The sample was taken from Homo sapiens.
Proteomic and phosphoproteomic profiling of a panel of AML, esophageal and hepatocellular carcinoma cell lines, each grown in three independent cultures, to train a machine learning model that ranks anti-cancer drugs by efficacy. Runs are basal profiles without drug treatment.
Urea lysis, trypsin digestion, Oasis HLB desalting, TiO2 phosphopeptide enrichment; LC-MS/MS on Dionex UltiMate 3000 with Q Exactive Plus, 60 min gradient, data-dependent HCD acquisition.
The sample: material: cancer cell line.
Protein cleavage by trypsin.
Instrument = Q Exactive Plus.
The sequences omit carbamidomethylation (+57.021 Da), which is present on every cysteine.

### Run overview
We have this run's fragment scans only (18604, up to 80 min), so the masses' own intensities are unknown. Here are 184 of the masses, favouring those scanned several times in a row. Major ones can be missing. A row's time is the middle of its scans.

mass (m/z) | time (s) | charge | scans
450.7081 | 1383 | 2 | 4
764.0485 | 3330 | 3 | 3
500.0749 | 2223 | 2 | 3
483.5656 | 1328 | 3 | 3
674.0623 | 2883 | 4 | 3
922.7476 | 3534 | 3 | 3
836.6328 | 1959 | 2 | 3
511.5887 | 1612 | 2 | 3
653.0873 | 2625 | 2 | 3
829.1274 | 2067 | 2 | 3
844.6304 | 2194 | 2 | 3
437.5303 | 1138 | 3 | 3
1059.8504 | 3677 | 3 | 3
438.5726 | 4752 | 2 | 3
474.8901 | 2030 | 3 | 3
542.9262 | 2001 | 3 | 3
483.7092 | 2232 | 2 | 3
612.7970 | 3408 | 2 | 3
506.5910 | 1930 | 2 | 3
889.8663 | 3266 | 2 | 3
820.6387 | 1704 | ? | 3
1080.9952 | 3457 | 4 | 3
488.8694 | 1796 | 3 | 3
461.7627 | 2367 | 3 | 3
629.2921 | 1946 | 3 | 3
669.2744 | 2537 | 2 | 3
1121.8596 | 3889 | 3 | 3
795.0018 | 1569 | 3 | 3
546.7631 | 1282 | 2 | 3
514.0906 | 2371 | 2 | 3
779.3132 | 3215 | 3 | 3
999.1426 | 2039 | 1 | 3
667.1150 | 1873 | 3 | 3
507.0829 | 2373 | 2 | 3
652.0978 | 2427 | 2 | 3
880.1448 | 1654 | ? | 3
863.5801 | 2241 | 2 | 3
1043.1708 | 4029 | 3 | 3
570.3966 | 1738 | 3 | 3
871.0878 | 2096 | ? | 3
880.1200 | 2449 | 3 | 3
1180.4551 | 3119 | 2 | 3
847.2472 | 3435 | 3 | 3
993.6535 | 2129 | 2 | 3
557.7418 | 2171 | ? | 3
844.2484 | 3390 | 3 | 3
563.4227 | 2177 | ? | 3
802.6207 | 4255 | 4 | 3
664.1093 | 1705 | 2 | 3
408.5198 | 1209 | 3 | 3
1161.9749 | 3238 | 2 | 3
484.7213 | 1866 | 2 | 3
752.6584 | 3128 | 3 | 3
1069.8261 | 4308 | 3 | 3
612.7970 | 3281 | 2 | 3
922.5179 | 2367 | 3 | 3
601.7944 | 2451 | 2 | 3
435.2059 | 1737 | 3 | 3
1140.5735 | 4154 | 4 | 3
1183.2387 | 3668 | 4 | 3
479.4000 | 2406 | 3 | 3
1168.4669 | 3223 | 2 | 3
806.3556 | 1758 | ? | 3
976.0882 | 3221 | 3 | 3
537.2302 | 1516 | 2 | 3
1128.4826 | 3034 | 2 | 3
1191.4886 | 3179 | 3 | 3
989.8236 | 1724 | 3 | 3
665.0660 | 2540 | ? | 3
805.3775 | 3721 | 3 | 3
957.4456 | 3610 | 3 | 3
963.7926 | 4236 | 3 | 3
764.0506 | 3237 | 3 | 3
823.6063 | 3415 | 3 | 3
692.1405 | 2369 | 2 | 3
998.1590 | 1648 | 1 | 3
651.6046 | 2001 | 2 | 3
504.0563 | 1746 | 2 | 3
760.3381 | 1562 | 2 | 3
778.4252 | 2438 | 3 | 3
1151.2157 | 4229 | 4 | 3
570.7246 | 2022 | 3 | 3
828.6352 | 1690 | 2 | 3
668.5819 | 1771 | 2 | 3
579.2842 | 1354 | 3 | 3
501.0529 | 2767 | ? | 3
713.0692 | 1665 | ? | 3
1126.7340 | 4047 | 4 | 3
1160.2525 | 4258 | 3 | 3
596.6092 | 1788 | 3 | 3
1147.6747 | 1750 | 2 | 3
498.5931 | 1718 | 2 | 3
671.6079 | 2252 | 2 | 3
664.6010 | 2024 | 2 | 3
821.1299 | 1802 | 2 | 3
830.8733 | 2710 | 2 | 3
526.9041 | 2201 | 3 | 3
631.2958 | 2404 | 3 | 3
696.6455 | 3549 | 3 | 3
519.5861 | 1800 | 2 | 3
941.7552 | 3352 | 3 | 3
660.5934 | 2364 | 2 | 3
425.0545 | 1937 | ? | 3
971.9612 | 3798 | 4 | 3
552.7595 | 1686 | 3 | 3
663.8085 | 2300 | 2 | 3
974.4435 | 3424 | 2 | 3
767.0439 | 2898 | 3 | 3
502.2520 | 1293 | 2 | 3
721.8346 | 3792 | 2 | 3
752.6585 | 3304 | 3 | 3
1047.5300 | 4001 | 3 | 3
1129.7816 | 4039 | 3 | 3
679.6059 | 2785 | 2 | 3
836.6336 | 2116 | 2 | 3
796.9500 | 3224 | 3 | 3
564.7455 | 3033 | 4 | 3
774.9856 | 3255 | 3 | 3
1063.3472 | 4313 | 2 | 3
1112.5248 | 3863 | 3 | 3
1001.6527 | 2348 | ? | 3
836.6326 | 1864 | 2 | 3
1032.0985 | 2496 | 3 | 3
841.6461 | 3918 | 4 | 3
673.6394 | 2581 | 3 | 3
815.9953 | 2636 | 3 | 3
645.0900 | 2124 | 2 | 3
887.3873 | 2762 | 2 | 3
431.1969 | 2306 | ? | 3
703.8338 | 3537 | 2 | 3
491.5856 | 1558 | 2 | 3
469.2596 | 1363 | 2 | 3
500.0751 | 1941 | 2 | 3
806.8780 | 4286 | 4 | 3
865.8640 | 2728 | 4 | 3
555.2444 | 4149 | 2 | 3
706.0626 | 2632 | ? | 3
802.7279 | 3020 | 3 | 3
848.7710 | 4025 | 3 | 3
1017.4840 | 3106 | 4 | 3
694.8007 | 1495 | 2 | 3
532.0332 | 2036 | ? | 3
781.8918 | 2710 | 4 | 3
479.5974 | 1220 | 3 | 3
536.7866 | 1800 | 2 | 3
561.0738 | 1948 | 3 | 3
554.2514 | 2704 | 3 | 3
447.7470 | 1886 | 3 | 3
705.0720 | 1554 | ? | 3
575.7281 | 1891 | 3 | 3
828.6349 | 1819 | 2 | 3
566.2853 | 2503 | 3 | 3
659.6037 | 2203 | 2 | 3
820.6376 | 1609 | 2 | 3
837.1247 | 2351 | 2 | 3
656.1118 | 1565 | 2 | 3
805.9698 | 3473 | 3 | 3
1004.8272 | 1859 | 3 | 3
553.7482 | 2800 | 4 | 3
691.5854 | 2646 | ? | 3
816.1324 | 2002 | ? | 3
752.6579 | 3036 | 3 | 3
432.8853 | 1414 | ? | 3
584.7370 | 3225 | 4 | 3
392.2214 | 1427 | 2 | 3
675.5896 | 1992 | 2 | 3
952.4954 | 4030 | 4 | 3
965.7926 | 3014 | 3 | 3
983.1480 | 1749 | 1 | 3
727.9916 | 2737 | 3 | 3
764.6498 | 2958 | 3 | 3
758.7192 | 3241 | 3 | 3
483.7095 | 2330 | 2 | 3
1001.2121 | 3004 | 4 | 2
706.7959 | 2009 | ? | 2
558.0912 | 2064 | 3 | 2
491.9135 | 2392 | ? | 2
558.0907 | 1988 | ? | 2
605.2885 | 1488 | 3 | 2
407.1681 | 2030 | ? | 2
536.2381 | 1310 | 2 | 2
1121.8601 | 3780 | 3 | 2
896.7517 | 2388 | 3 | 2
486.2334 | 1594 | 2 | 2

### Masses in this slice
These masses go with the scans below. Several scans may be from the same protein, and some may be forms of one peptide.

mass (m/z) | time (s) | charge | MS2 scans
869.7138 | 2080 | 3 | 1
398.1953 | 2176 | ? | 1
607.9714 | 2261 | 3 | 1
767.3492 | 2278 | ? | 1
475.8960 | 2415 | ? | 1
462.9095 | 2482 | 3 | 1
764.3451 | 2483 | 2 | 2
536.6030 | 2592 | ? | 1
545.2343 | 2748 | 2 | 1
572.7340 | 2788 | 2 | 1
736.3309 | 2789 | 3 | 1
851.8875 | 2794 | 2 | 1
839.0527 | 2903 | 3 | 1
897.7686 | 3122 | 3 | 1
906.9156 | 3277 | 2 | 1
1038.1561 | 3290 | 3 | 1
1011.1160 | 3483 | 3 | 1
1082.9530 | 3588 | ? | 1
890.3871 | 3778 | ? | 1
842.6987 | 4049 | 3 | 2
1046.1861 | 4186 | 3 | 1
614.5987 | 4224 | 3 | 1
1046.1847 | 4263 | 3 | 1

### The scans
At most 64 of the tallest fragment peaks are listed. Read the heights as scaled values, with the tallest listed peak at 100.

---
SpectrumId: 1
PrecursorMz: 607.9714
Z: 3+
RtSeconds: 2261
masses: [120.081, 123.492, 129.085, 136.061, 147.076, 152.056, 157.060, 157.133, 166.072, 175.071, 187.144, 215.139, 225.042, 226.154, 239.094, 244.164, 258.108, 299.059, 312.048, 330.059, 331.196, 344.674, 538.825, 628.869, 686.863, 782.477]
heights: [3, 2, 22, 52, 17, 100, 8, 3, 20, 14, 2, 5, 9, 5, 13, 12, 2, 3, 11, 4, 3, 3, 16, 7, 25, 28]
Peak labels: 244.164 -> y2, 331.196 -> y3, 782.477 -> y7, 686.863 -> y12^2, 175.071 -> b2, 226.154 -> y2-H2O, 538.825 -> y10-H3PO4^2, 157.060 -> b2-H2O, 147.076 -> a2
Best match: SSSSTPTS[Phospho]PKPLLQSPK (strong, 90%)
Source protein: F-actin-uncapping protein LRRC16A (CARMIL1, Q5VZK9)

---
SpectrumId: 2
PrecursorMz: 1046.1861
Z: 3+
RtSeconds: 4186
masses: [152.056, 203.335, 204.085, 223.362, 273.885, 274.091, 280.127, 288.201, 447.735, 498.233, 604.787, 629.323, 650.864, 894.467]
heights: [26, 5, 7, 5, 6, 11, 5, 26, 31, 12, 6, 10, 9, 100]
Peak labels: 288.201 -> y2, 629.323 -> y5, 894.467 -> y8, 447.735 -> y8^2, 650.864 -> y12^2
Best match: ASGSFAPISQTPPSFS[Phospho]PPPPLVPPAPEDLR (very weak, 25%); or ASGSFAPISQT[Phospho]PPSFSPPPPLVPPAPEDLR (very weak, 15%); or ASGS[Phospho]FAPISQTPPSFSPPPPLVPPAPEDLR (very weak, 5%); or AS[Phospho]GSFAPISQTPPSFSPPPPLVPPAPEDLR (very weak, 5%)
These differ only in where the modification sits.
Source protein: Sorbin and SH3 domain-containing protein 1 (SORBS1, Q9BX66), if the peptide is right

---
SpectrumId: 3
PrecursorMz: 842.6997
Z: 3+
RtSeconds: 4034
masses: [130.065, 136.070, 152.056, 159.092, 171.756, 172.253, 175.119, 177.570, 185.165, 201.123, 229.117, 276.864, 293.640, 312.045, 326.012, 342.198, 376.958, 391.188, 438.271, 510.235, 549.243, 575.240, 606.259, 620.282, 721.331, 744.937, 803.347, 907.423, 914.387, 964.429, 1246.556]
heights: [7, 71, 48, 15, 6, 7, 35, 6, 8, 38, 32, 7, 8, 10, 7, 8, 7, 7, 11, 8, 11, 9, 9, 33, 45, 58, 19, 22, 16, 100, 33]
Peak labels: 175.119 -> y1, 549.243 -> y4, 620.282 -> y5, 721.331 -> y6, 964.429 -> y8, 606.259 -> y10-NH3^2, 185.165 -> a2, 159.092 -> Imm-W
Best match: LVTS[Phospho]PCCIVTSTYGWTANMER (very weak, 35%); or LVTSPCCIVTS[Phospho]TYGWTANMER (very weak, 20%); or LVTSPCCIVTSTY[Phospho]GWTANMER (very weak, 15%); or LVTSPCCIVTST[Phospho]YGWTANMER (very weak, 10%)
These differ only in where the modification sits.
Source protein: Heat shock protein HSP 90-alpha (HSP90AA1, P07900), if the peptide is right

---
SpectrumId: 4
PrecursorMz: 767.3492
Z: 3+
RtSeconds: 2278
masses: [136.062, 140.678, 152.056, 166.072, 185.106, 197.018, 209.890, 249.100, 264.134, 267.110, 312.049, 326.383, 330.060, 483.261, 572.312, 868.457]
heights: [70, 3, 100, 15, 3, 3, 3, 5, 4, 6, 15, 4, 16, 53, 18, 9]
Peak labels: 572.312 -> y6, 868.457 -> y9, 483.261 -> y10^2, 267.110 -> b2, 249.100 -> b2-H2O
Best match: EHYPVSSPSS[Phospho]PSPPAQPGGVSR (very weak, 20%); or EHYPVSS[Phospho]PSSPSPPAQPGGVSR (very weak, 15%); or EHYPVSSPSSPS[Phospho]PPAQPGGVSR (very weak, 10%); or EHYPVS[Phospho]SPSSPSPPAQPGGVSR (very weak, 5%)
These differ only in where the modification sits.
Source protein: Ankyrin repeat domain-containing protein 17 (ANKRD17, O75179), if the peptide is right

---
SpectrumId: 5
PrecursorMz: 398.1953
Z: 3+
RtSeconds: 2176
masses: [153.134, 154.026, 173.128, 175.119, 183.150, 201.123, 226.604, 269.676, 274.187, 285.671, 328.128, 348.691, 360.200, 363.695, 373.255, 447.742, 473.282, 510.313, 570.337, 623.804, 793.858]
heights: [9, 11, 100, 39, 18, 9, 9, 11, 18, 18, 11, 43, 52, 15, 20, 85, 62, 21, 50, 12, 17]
Peak labels: 175.119 -> y1, 274.187 -> y2, 373.255 -> y3, 510.313 -> y4, 363.695 -> y6^2, 201.123 -> b2, 447.742 -> y8-H3PO4^2, 173.128 -> a2
Best match: SIS[Phospho]VSEHVVR (strong, 90%); or SISVS[Phospho]EHVVR (very weak, 10%)
These differ only in where the modification sits.
Source protein: Tuberin (TSC2, P49815)

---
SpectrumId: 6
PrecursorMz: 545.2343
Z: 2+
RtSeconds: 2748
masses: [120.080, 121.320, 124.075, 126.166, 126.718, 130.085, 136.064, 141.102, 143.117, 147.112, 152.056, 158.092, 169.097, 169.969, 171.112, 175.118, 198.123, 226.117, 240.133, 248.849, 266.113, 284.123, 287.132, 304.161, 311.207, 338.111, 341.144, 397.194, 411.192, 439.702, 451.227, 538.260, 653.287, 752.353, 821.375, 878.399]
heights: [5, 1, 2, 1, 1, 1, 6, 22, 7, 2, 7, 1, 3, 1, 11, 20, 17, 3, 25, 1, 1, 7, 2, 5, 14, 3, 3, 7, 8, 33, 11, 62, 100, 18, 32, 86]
Peak labels: 175.118 -> y1, 304.161 -> y2, 451.227 -> y3, 538.260 -> y4, 653.287 -> y5, 752.353 -> y6, 171.112 -> b2, 338.111 -> b3, 158.092 -> y1-NH3, 287.132 -> y2-NH3, 821.375 -> y7-H3PO4, 411.192 -> y7-H3PO4^2, 878.399 -> y8-H3PO4, 439.702 -> y8-H3PO4^2, 240.133 -> b3-H3PO4, 143.117 -> a2, 120.080 -> Imm-F
Best match: LGS[Phospho]VDSFER (very strong, 99%)
Source protein: TBC1 domain family member 4 (TBC1D4, O60343)

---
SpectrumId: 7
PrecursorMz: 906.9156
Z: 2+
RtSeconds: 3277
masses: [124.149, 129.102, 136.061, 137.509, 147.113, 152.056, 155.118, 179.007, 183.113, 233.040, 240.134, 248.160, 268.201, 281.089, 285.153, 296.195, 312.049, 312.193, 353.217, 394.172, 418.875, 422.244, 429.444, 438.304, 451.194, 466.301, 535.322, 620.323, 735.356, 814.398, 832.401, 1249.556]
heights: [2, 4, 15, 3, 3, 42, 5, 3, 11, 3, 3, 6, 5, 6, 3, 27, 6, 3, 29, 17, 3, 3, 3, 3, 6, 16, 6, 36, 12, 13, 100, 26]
Peak labels: 147.113 -> y1, 248.160 -> y2, 620.323 -> y6, 735.356 -> y7, 832.401 -> y8, 1249.556 -> y12, 281.089 -> b2, 394.172 -> b3, 451.194 -> b4, 129.102 -> y1-H2O, 814.398 -> y8-H2O, 183.113 -> b2-H3PO4, 296.195 -> b3-H3PO4, 353.217 -> b4-H3PO4, 466.301 -> b5-H3PO4
Best match: S[Phospho]LLGLSNSEPN[Deamidated]GSVETK (strong, 90%)
Source protein: Striatin-3 (STRN3, Q13033)

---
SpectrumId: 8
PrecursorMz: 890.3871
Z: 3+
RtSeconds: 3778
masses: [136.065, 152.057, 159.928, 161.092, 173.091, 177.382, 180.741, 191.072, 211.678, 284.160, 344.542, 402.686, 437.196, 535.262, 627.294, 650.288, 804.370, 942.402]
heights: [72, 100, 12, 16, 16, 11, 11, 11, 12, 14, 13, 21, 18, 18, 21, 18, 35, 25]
Peak labels: 535.262 -> y4, 650.288 -> y5, 804.370 -> y7, 402.686 -> y7^2, 437.196 -> y8-H3PO4^2
Best match: SESGGLGVSM[Oxidation]VEYVLSSS[Phospho]PGDSCLR (weak, 40%); or SESGGLGVSM[Oxidation]VEYVLS[Phospho]SSPGDSCLR (very weak, 10%); or SESGGLGVSM[Oxidation]VEYVLSS[Phospho]SPGDSCLR (very weak, 5%)
These differ only in where the modification sits.
Source protein: Pumilio homolog 1 (PUM1, Q14671), if the peptide is right

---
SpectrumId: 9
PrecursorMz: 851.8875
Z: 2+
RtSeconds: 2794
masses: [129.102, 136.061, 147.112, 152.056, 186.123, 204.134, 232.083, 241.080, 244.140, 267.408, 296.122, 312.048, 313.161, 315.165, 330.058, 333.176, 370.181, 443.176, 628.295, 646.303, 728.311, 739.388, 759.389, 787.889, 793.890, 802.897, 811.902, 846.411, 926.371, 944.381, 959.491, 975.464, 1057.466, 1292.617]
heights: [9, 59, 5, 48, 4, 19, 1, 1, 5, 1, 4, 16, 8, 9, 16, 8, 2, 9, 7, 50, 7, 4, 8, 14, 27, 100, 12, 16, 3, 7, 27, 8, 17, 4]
Peak labels: 147.112 -> y1, 204.134 -> y2, 333.176 -> y3, 646.303 -> y6, 759.389 -> y7, 975.464 -> y9, 244.140 -> b2, 728.311 -> b6, 944.381 -> b8, 1057.466 -> b9, 129.102 -> y1-H2O, 186.123 -> y2-H2O, 315.165 -> y3-H2O, 628.295 -> y6-H2O, 313.161 -> b3-H3PO4, 370.181 -> b4-H3PO4, 846.411 -> b8-H3PO4, 926.371 -> b8-H2O, 959.491 -> b9-H3PO4, 802.897 -> prec-H3PO4^2, 443.176 -> int PSEE
Best match: RSS[Phospho]GFISELPSEEGK (strong, 90%); or RS[Phospho]SGFISELPSEEGK (very weak, 10%)
These differ only in where the modification sits.
Source protein: F-actin-uncapping protein LRRC16A (CARMIL1, Q5VZK9)

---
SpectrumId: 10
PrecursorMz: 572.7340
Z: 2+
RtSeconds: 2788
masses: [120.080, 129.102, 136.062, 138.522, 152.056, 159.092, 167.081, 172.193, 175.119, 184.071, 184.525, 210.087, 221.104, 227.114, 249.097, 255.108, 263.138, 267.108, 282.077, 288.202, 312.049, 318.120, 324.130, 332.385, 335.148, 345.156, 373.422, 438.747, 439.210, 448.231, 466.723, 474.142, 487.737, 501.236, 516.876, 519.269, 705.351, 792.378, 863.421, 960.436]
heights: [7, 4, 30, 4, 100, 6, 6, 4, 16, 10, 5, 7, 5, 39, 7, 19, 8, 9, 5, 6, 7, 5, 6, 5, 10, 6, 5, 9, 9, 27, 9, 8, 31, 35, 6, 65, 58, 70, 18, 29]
Peak labels: 175.119 -> y1, 335.148 -> y2, 448.231 -> y3, 519.269 -> y4, 705.351 -> y5, 792.378 -> y6, 863.421 -> y7, 318.120 -> y2-NH3, 466.723 -> y8-H3PO4^2, 184.071 -> b2-H3PO4, 255.108 -> b3-H3PO4, 345.156 -> int ASW, 159.092 -> Imm-W
Best match: NS[Phospho]ASWALCR (very strong, 99%)
Source protein: E3 ubiquitin-protein ligase Midline-1 (MID1, O15344)

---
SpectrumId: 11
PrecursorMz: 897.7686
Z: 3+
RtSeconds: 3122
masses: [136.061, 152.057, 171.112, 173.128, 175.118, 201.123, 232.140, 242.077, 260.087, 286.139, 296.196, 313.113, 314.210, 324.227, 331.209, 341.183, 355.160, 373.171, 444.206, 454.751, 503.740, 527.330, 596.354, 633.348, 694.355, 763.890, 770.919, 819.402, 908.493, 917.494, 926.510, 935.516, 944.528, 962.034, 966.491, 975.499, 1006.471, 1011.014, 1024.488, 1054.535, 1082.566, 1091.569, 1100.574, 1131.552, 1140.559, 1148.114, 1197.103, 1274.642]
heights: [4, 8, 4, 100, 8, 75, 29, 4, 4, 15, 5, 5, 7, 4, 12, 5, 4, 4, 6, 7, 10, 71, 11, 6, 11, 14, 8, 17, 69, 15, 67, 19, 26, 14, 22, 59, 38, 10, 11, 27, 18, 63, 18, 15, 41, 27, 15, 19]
Peak labels: 175.118 -> y1, 232.140 -> y2, 331.209 -> y3, 527.330 -> y5, 1006.471 -> y9, 503.740 -> y9^2, 1024.488 -> y18^2, 201.123 -> b2, 314.210 -> b3, 596.354 -> y6-H3PO4, 908.493 -> y9-H3PO4, 454.751 -> y9-H3PO4^2, 975.499 -> y18-H3PO4^2, 1011.014 -> y19-H3PO4^2, 1054.535 -> y20-H3PO4^2, 1140.559 -> y22-H3PO4^2, 1197.103 -> y23-H3PO4^2, 296.196 -> b3-H2O, 173.128 -> a2, 171.112 -> int LG, 242.077 -> int GDS-H2O, 260.087 -> int GDS, 286.139 -> int LGD, 373.171 -> int LGDS
Best match: SLLGDSAPTLHLNKGT[Phospho]PSQS[Phospho]PVVGR (strong, 90%)
Source protein: Arf-GAP domain and FG repeat-containing protein 1 (AGFG1, P52594)

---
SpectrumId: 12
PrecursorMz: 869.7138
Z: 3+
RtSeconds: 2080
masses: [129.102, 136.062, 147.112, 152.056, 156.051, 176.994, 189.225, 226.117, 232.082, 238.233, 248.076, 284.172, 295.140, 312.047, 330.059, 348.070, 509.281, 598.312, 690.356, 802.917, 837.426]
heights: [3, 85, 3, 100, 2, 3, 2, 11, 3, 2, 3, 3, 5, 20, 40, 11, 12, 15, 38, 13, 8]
Peak labels: 147.112 -> y1, 284.172 -> y2, 509.281 -> y4, 598.312 -> y10^2, 690.356 -> y12^2, 802.917 -> y14^2, 129.102 -> y1-H2O, 837.426 -> y15-H3PO4^2
Best match: DTLS[Phospho]NPQS[Phospho]PQPSPYNSPKPQHK (weak, 50%); or DT[Phospho]LSNPQS[Phospho]PQPSPYNSPKPQHK (very weak, 35%)
These differ only in where the modification sits.
Source protein: E3 ubiquitin-protein ligase NEDD4-like (NEDD4L, Q96PU5)

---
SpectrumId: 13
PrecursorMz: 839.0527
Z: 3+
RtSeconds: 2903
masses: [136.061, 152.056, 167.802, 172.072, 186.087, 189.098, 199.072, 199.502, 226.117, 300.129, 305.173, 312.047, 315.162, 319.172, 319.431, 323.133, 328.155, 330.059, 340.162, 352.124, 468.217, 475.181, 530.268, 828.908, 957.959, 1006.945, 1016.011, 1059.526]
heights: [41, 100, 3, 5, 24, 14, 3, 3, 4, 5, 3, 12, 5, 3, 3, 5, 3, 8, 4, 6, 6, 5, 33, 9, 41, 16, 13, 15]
Peak labels: 319.172 -> y3, 530.268 -> y5, 172.072 -> b3, 300.129 -> b4, 828.908 -> y15-H3PO4^2, 1006.945 -> y17-NH3^2, 1016.011 -> y18-H3PO4^2, 1059.526 -> y19-H3PO4^2, 468.217 -> b6-H2O
Best match: GGGQSVQFTDIETLKQES[Phospho]PNGSR (strong, 85%)
Source protein: Kinesin-like protein KIF23 (KIF23, Q02241)

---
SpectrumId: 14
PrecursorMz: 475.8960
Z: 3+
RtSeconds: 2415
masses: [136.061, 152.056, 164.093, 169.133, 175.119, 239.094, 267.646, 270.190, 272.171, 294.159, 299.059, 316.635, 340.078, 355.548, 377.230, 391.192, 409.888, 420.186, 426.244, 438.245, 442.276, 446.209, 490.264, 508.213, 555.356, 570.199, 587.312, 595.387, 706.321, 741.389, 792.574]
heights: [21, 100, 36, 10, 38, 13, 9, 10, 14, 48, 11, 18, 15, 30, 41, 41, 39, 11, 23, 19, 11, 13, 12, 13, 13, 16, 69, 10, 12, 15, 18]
Peak labels: 175.119 -> y1, 391.192 -> y3, 490.264 -> y4, 587.312 -> y5, 294.159 -> y5^2, 270.190 -> b2, 420.186 -> b7^2, 426.244 -> b4-H3PO4, 706.321 -> b6-H2O, 741.389 -> b7-H3PO4
Best match: RLSS[Phospho]LSDPVSER (weak, 50%); or RLS[Phospho]SLSDPVSER (very weak, 25%); or RLSSLS[Phospho]DPVSER (very weak, 20%)
These differ only in where the modification sits.
Source protein: Sorbin and SH3 domain-containing protein 1 (SORBS1, Q9BX66)

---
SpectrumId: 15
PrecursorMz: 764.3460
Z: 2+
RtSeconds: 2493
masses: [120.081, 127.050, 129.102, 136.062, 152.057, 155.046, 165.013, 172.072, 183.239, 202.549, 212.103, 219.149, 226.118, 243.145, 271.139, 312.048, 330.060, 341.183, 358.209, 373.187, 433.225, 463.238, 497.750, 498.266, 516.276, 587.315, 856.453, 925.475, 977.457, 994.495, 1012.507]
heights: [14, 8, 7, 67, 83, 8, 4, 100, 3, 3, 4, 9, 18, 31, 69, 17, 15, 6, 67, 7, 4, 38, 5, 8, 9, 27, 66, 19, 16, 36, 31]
Peak labels: 358.209 -> y3, 516.276 -> y5, 587.315 -> y6, 856.453 -> y9, 172.072 -> b2, 271.139 -> b3, 129.102 -> y1-H2O, 341.183 -> y3-NH3, 498.266 -> y5-H2O, 925.475 -> y10-H3PO4, 463.238 -> y10-H3PO4^2, 1012.507 -> y11-H3PO4, 155.046 -> b2-NH3, 243.145 -> a3, 212.103 -> int PN, 120.081 -> Imm-F
Best match: GNVFSS[Phospho]PTAAGTPNK (strong, 95%)
Source protein: Isoform 4 of Caldesmon (CALD1, Q05682-4) (or a close relative)

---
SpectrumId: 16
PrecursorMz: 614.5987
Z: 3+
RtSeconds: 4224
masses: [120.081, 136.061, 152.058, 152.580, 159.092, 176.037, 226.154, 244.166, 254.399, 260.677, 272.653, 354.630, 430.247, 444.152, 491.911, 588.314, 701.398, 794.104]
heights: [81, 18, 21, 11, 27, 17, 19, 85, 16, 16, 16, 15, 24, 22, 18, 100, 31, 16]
Peak labels: 244.166 -> y2, 430.247 -> y3, 588.314 -> y5, 701.398 -> y6, 226.154 -> y2-H2O, 120.081 -> Imm-F, 159.092 -> Imm-W
Best match: SSS[Phospho]MSYVDGFIGTWPK (very weak, 20%); or SS[Phospho]SMSYVDGFIGTWPK (very weak, 20%); or SSSMS[Phospho]YVDGFIGTWPK (very weak, 20%); or S[Phospho]SSMSYVDGFIGTWPK (very weak, 20%)
These differ only in where the modification sits.
Source protein: Calmodulin-regulated spectrin-associated protein 2 (CAMSAP2, Q08AD1), if the peptide is right

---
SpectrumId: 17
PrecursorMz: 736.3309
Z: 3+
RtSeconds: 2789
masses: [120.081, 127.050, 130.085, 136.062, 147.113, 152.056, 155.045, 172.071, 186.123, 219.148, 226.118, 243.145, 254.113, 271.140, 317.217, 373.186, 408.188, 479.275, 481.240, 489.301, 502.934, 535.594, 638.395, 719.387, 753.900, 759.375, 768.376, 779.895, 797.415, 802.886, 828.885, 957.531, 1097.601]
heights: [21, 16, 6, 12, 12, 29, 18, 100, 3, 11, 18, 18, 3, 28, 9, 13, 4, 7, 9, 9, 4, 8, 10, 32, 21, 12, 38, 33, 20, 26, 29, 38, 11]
Peak labels: 147.113 -> y1, 317.217 -> y3, 489.301 -> y5, 957.531 -> y9, 479.275 -> y9^2, 768.376 -> y15^2, 172.071 -> b2, 271.140 -> b3, 130.085 -> y1-NH3, 1097.601 -> y11-H3PO4, 719.387 -> y15-H3PO4^2, 759.375 -> y15-H2O^2, 802.886 -> y16-H3PO4^2, 155.045 -> b2-NH3, 254.113 -> b3-NH3, 243.145 -> a3, 120.081 -> Imm-F
Best match: GNVFSS[Phospho]PTAAGT[Phospho]PNKETAGLK (moderate, 75%); or GNVFSS[Phospho]PT[Phospho]AAGTPNKETAGLK (very weak, 10%)
These differ only in where the modification sits.
Source protein: Isoform 4 of Caldesmon (CALD1, Q05682-4) (or a close relative)

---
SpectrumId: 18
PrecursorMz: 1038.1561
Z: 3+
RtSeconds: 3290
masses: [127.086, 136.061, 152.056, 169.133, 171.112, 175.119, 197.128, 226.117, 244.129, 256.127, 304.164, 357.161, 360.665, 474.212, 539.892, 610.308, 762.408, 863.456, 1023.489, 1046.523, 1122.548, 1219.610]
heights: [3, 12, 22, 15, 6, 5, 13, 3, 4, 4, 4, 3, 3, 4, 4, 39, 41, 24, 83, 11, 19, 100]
Peak labels: 175.119 -> y1, 304.164 -> y2, 762.408 -> y6, 863.456 -> y7, 1023.489 -> y8, 1122.548 -> y9, 1219.610 -> y10, 610.308 -> y10^2, 244.129 -> b3, 226.117 -> b3-H2O, 169.133 -> int PV-CO, 197.128 -> int PV, 256.127 -> int GPT, 357.161 -> int PVC
Best match: VSGTLDT[Phospho]PEKTVDSQGPTPVCTPTFLER (weak, 40%); or VSGTLDTPEKTVDS[Phospho]QGPTPVCTPTFLER (very weak, 15%); or VSGTLDTPEKTVDSQGPT[Phospho]PVCTPTFLER (very weak, 10%); or VSGTLDTPEKT[Phospho]VDSQGPTPVCTPTFLER (very weak, 10%)
These differ only in where the modification sits.
Source protein: MKI67 FHA domain-interacting nucleolar phosphoprotein (NIFK, Q9BYG3), if the peptide is right

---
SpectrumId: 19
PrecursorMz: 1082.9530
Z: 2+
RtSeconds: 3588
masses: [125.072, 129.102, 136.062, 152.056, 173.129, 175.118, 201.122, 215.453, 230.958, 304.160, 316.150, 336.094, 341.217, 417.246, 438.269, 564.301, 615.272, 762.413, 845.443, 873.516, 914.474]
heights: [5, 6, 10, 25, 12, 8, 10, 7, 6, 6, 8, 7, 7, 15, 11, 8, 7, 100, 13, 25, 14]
Peak labels: 175.118 -> y1, 304.160 -> y2, 417.246 -> y3, 762.413 -> y6, 201.122 -> b2, 316.150 -> b3, 845.443 -> y7-H3PO4, 173.129 -> a2, 336.094 -> int GPT[Phospho]
Best match: TVDSQGPT[Phospho]PVCT[Phospho]PTFLER (weak, 55%); or TVDS[Phospho]QGPTPVCT[Phospho]PTFLER (very weak, 25%); or TVDS[Phospho]QGPT[Phospho]PVCTPTFLER (very weak, 5%)
These differ only in where the modification sits.
Source protein: MKI67 FHA domain-interacting nucleolar phosphoprotein (NIFK, Q9BYG3)

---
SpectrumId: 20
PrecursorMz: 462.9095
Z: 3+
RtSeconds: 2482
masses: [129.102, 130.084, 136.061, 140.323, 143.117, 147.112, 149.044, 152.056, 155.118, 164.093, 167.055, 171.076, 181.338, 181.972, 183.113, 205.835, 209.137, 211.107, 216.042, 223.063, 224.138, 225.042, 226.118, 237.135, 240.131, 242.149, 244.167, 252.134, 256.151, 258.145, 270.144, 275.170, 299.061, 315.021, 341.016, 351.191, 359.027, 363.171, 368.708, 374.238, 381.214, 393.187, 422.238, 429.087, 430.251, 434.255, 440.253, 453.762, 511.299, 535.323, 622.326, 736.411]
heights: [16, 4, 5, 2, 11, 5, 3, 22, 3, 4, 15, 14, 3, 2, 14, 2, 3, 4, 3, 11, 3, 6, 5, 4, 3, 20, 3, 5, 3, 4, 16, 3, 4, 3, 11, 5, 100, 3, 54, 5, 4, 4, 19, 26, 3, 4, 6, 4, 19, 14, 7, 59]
Peak labels: 147.112 -> y1, 275.170 -> y2, 374.238 -> y3, 511.299 -> y4, 256.151 -> y4^2, 736.411 -> y6, 368.708 -> y6^2, 453.762 -> y8^2, 129.102 -> y1-H2O, 130.084 -> y1-NH3, 258.145 -> y2-NH3, 622.326 -> y5-NH3, 171.076 -> b2-H3PO4, 270.144 -> b3-H3PO4, 440.253 -> b5-H3PO4, 430.251 -> prec-H3PO4^3
Best match: ST[Phospho]VLGLPQHVQK (weak, 55%); or S[Phospho]TVLGLPQHVQK (weak, 40%)
These differ only in where the modification sits.
Source protein: NHS-like protein 3 (NHSL3, Q9P206)

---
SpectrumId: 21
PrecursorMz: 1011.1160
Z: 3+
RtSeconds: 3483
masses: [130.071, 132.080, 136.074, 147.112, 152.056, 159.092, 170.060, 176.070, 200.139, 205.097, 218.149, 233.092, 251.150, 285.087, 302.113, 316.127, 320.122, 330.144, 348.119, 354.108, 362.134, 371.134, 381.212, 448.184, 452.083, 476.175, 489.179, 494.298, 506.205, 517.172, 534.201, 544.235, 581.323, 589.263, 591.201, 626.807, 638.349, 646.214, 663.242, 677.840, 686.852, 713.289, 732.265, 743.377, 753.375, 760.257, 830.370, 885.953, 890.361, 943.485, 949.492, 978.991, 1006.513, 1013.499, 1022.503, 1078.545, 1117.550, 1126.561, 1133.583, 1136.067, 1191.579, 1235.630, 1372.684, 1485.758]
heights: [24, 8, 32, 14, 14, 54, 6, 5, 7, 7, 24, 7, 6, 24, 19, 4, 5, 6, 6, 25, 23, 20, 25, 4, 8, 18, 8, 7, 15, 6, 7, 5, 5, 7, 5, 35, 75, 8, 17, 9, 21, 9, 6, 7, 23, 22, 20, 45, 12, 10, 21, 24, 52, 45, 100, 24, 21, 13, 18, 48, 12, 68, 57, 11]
Peak labels: 147.112 -> y1, 218.149 -> y2, 381.212 -> y3, 494.298 -> y4, 581.323 -> y5, 638.349 -> y6, 753.375 -> y7, 949.492 -> y9, 1006.513 -> y10, 1235.630 -> y12, 1372.684 -> y13, 686.852 -> y13^2, 1485.758 -> y14, 743.377 -> y14^2, 885.953 -> y17^2, 943.485 -> y18^2, 978.991 -> y19^2, 1022.503 -> y20^2, 1136.067 -> y22^2, 302.113 -> b2, 200.139 -> y2-H2O, 1117.550 -> y11-NH3, 677.840 -> y13-H2O^2, 1013.499 -> y20-H2O^2, 1191.579 -> y23-H2O^2, 371.134 -> b3-H3PO4, 534.201 -> b4-H3PO4, 663.242 -> b5-H3PO4, 890.361 -> b7-H3PO4, 251.150 -> int LH, 136.074 -> Imm-Y, 159.092 -> Imm-W
Best match: WDS[Phospho]YENLSADGEVLHTQGPVDGSLYAK (very strong, 98%)
Source protein: Tensin-3 (TNS3, Q68CZ2)

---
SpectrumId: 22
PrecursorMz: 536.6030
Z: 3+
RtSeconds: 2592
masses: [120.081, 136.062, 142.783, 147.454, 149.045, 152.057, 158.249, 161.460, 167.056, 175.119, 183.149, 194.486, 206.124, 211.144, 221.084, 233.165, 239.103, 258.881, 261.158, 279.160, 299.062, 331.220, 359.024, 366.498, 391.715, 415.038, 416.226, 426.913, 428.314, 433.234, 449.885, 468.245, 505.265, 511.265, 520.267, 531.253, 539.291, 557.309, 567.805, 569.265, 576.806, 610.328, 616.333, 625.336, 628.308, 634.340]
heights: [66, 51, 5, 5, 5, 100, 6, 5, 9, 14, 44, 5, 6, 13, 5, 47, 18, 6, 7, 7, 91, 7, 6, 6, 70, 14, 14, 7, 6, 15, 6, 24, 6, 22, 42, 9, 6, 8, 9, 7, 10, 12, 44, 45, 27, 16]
Peak labels: 175.119 -> y1, 331.220 -> y2, 557.309 -> y4, 279.160 -> y4^2, 391.715 -> y6^2, 569.265 -> y9^2, 449.885 -> y11^3, 261.158 -> b2, 433.234 -> y7-H3PO4^2, 520.267 -> y9-H3PO4^2, 576.806 -> y10-H3PO4^2, 625.336 -> y11-H3PO4^2, 233.165 -> a2, 120.081 -> Imm-F
Best match: FLPISST[Phospho]PQPERR (strong, 90%); or FLPIS[Phospho]STPQPERR (very weak, 5%)
These differ only in where the modification sits.
Source protein: Protein spire homolog 1 (SPIRE1, Q08AE8)

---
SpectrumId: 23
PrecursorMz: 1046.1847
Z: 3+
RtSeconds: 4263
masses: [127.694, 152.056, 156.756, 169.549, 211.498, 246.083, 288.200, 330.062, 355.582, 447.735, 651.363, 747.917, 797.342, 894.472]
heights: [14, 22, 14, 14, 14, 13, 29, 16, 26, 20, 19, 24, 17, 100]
Peak labels: 288.200 -> y2, 894.472 -> y8, 447.735 -> y8^2, 747.917 -> y14^2
Best match: ASGSFAPISQTPPSFS[Phospho]PPPPLVPPAPEDLR (very weak, 20%); or ASGSFAPISQT[Phospho]PPSFSPPPPLVPPAPEDLR (very weak, 15%); or ASGS[Phospho]FAPISQTPPSFSPPPPLVPPAPEDLR (very weak, 5%); or AS[Phospho]GSFAPISQTPPSFSPPPPLVPPAPEDLR (very weak, 5%)
These differ only in where the modification sits.
Source protein: Sorbin and SH3 domain-containing protein 1 (SORBS1, Q9BX66), if the peptide is right

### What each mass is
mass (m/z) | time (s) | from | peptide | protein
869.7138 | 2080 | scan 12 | DTLS[Phospho]NPQS[Phospho]PQPSPYNSPKPQHK (site uncertain) | NEDD4L
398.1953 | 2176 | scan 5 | SIS[Phospho]VSEHVVR (site uncertain) | TSC2
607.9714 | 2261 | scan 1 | SSSSTPTS[Phospho]PKPLLQSPK | CARMIL1
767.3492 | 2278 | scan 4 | EHYPVSSPSS[Phospho]PSPPAQPGGVSR (only a guess) | ANKRD17, if the peptide is right
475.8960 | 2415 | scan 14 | RLSS[Phospho]LSDPVSER (site uncertain) | SORBS1
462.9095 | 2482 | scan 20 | ST[Phospho]VLGLPQHVQK (site uncertain) | NHSL3
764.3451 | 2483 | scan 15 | GNVFSS[Phospho]PTAAGTPNK | CALD1 (or a close relative)
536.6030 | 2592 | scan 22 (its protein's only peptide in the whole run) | FLPISST[Phospho]PQPERR (site uncertain) | SPIRE1 (rests on one peptide)
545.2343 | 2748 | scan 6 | LGS[Phospho]VDSFER | TBC1D4
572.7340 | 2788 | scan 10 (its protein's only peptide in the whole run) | NS[Phospho]ASWALCR | MID1 (rests on one peptide)
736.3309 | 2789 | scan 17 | GNVFSS[Phospho]PTAAGT[Phospho]PNKETAGLK (site uncertain) | CALD1 (or a close relative)
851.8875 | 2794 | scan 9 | RSS[Phospho]GFISELPSEEGK (site uncertain) | CARMIL1
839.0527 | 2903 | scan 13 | GGGQSVQFTDIETLKQES[Phospho]PNGSR | KIF23
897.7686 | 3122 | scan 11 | SLLGDSAPTLHLNKGT[Phospho]PSQS[Phospho]PVVGR | AGFG1
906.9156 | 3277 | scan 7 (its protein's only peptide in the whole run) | S[Phospho]LLGLSNSEPN[Deamidated]GSVETK | STRN3 (rests on one peptide)
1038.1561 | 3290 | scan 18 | VSGTLDT[Phospho]PEKTVDSQGPTPVCTPTFLER (only a guess) | NIFK, if the peptide is right
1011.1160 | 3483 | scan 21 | WDS[Phospho]YENLSADGEVLHTQGPVDGSLYAK | TNS3
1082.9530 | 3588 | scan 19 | TVDSQGPT[Phospho]PVCT[Phospho]PTFLER (site uncertain) | NIFK
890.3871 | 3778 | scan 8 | SESGGLGVSM[Oxidation]VEYVLSSS[Phospho]PGDSCLR (only a guess) | PUM1, if the peptide is right
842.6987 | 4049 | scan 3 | LVTS[Phospho]PCCIVTSTYGWTANMER (only a guess) | HSP90AA1, if the peptide is right
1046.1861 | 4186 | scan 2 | ASGSFAPISQTPPSFS[Phospho]PPPPLVPPAPEDLR (only a guess) | SORBS1, if the peptide is right
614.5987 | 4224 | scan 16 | SSS[Phospho]MSYVDGFIGTWPK (only a guess) | CAMSAP2, if the peptide is right
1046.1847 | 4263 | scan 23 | ASGSFAPISQTPPSFS[Phospho]PPPPLVPPAPEDLR (only a guess) | SORBS1, if the peptide is right

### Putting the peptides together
- Scans 1 and 9: 2 peptides of F-actin-uncapping protein LRRC16A (CARMIL1, Q5VZK9). These scans cover residues 966-980 and 1247-1263 of its 1371 residues.
- Scans 15 and 17: 2 peptides of Isoform 4 of Caldesmon (CALD1, Q05682-4). These scans cover residues 464-484 of its 538 residues. Each could also come from a close relative.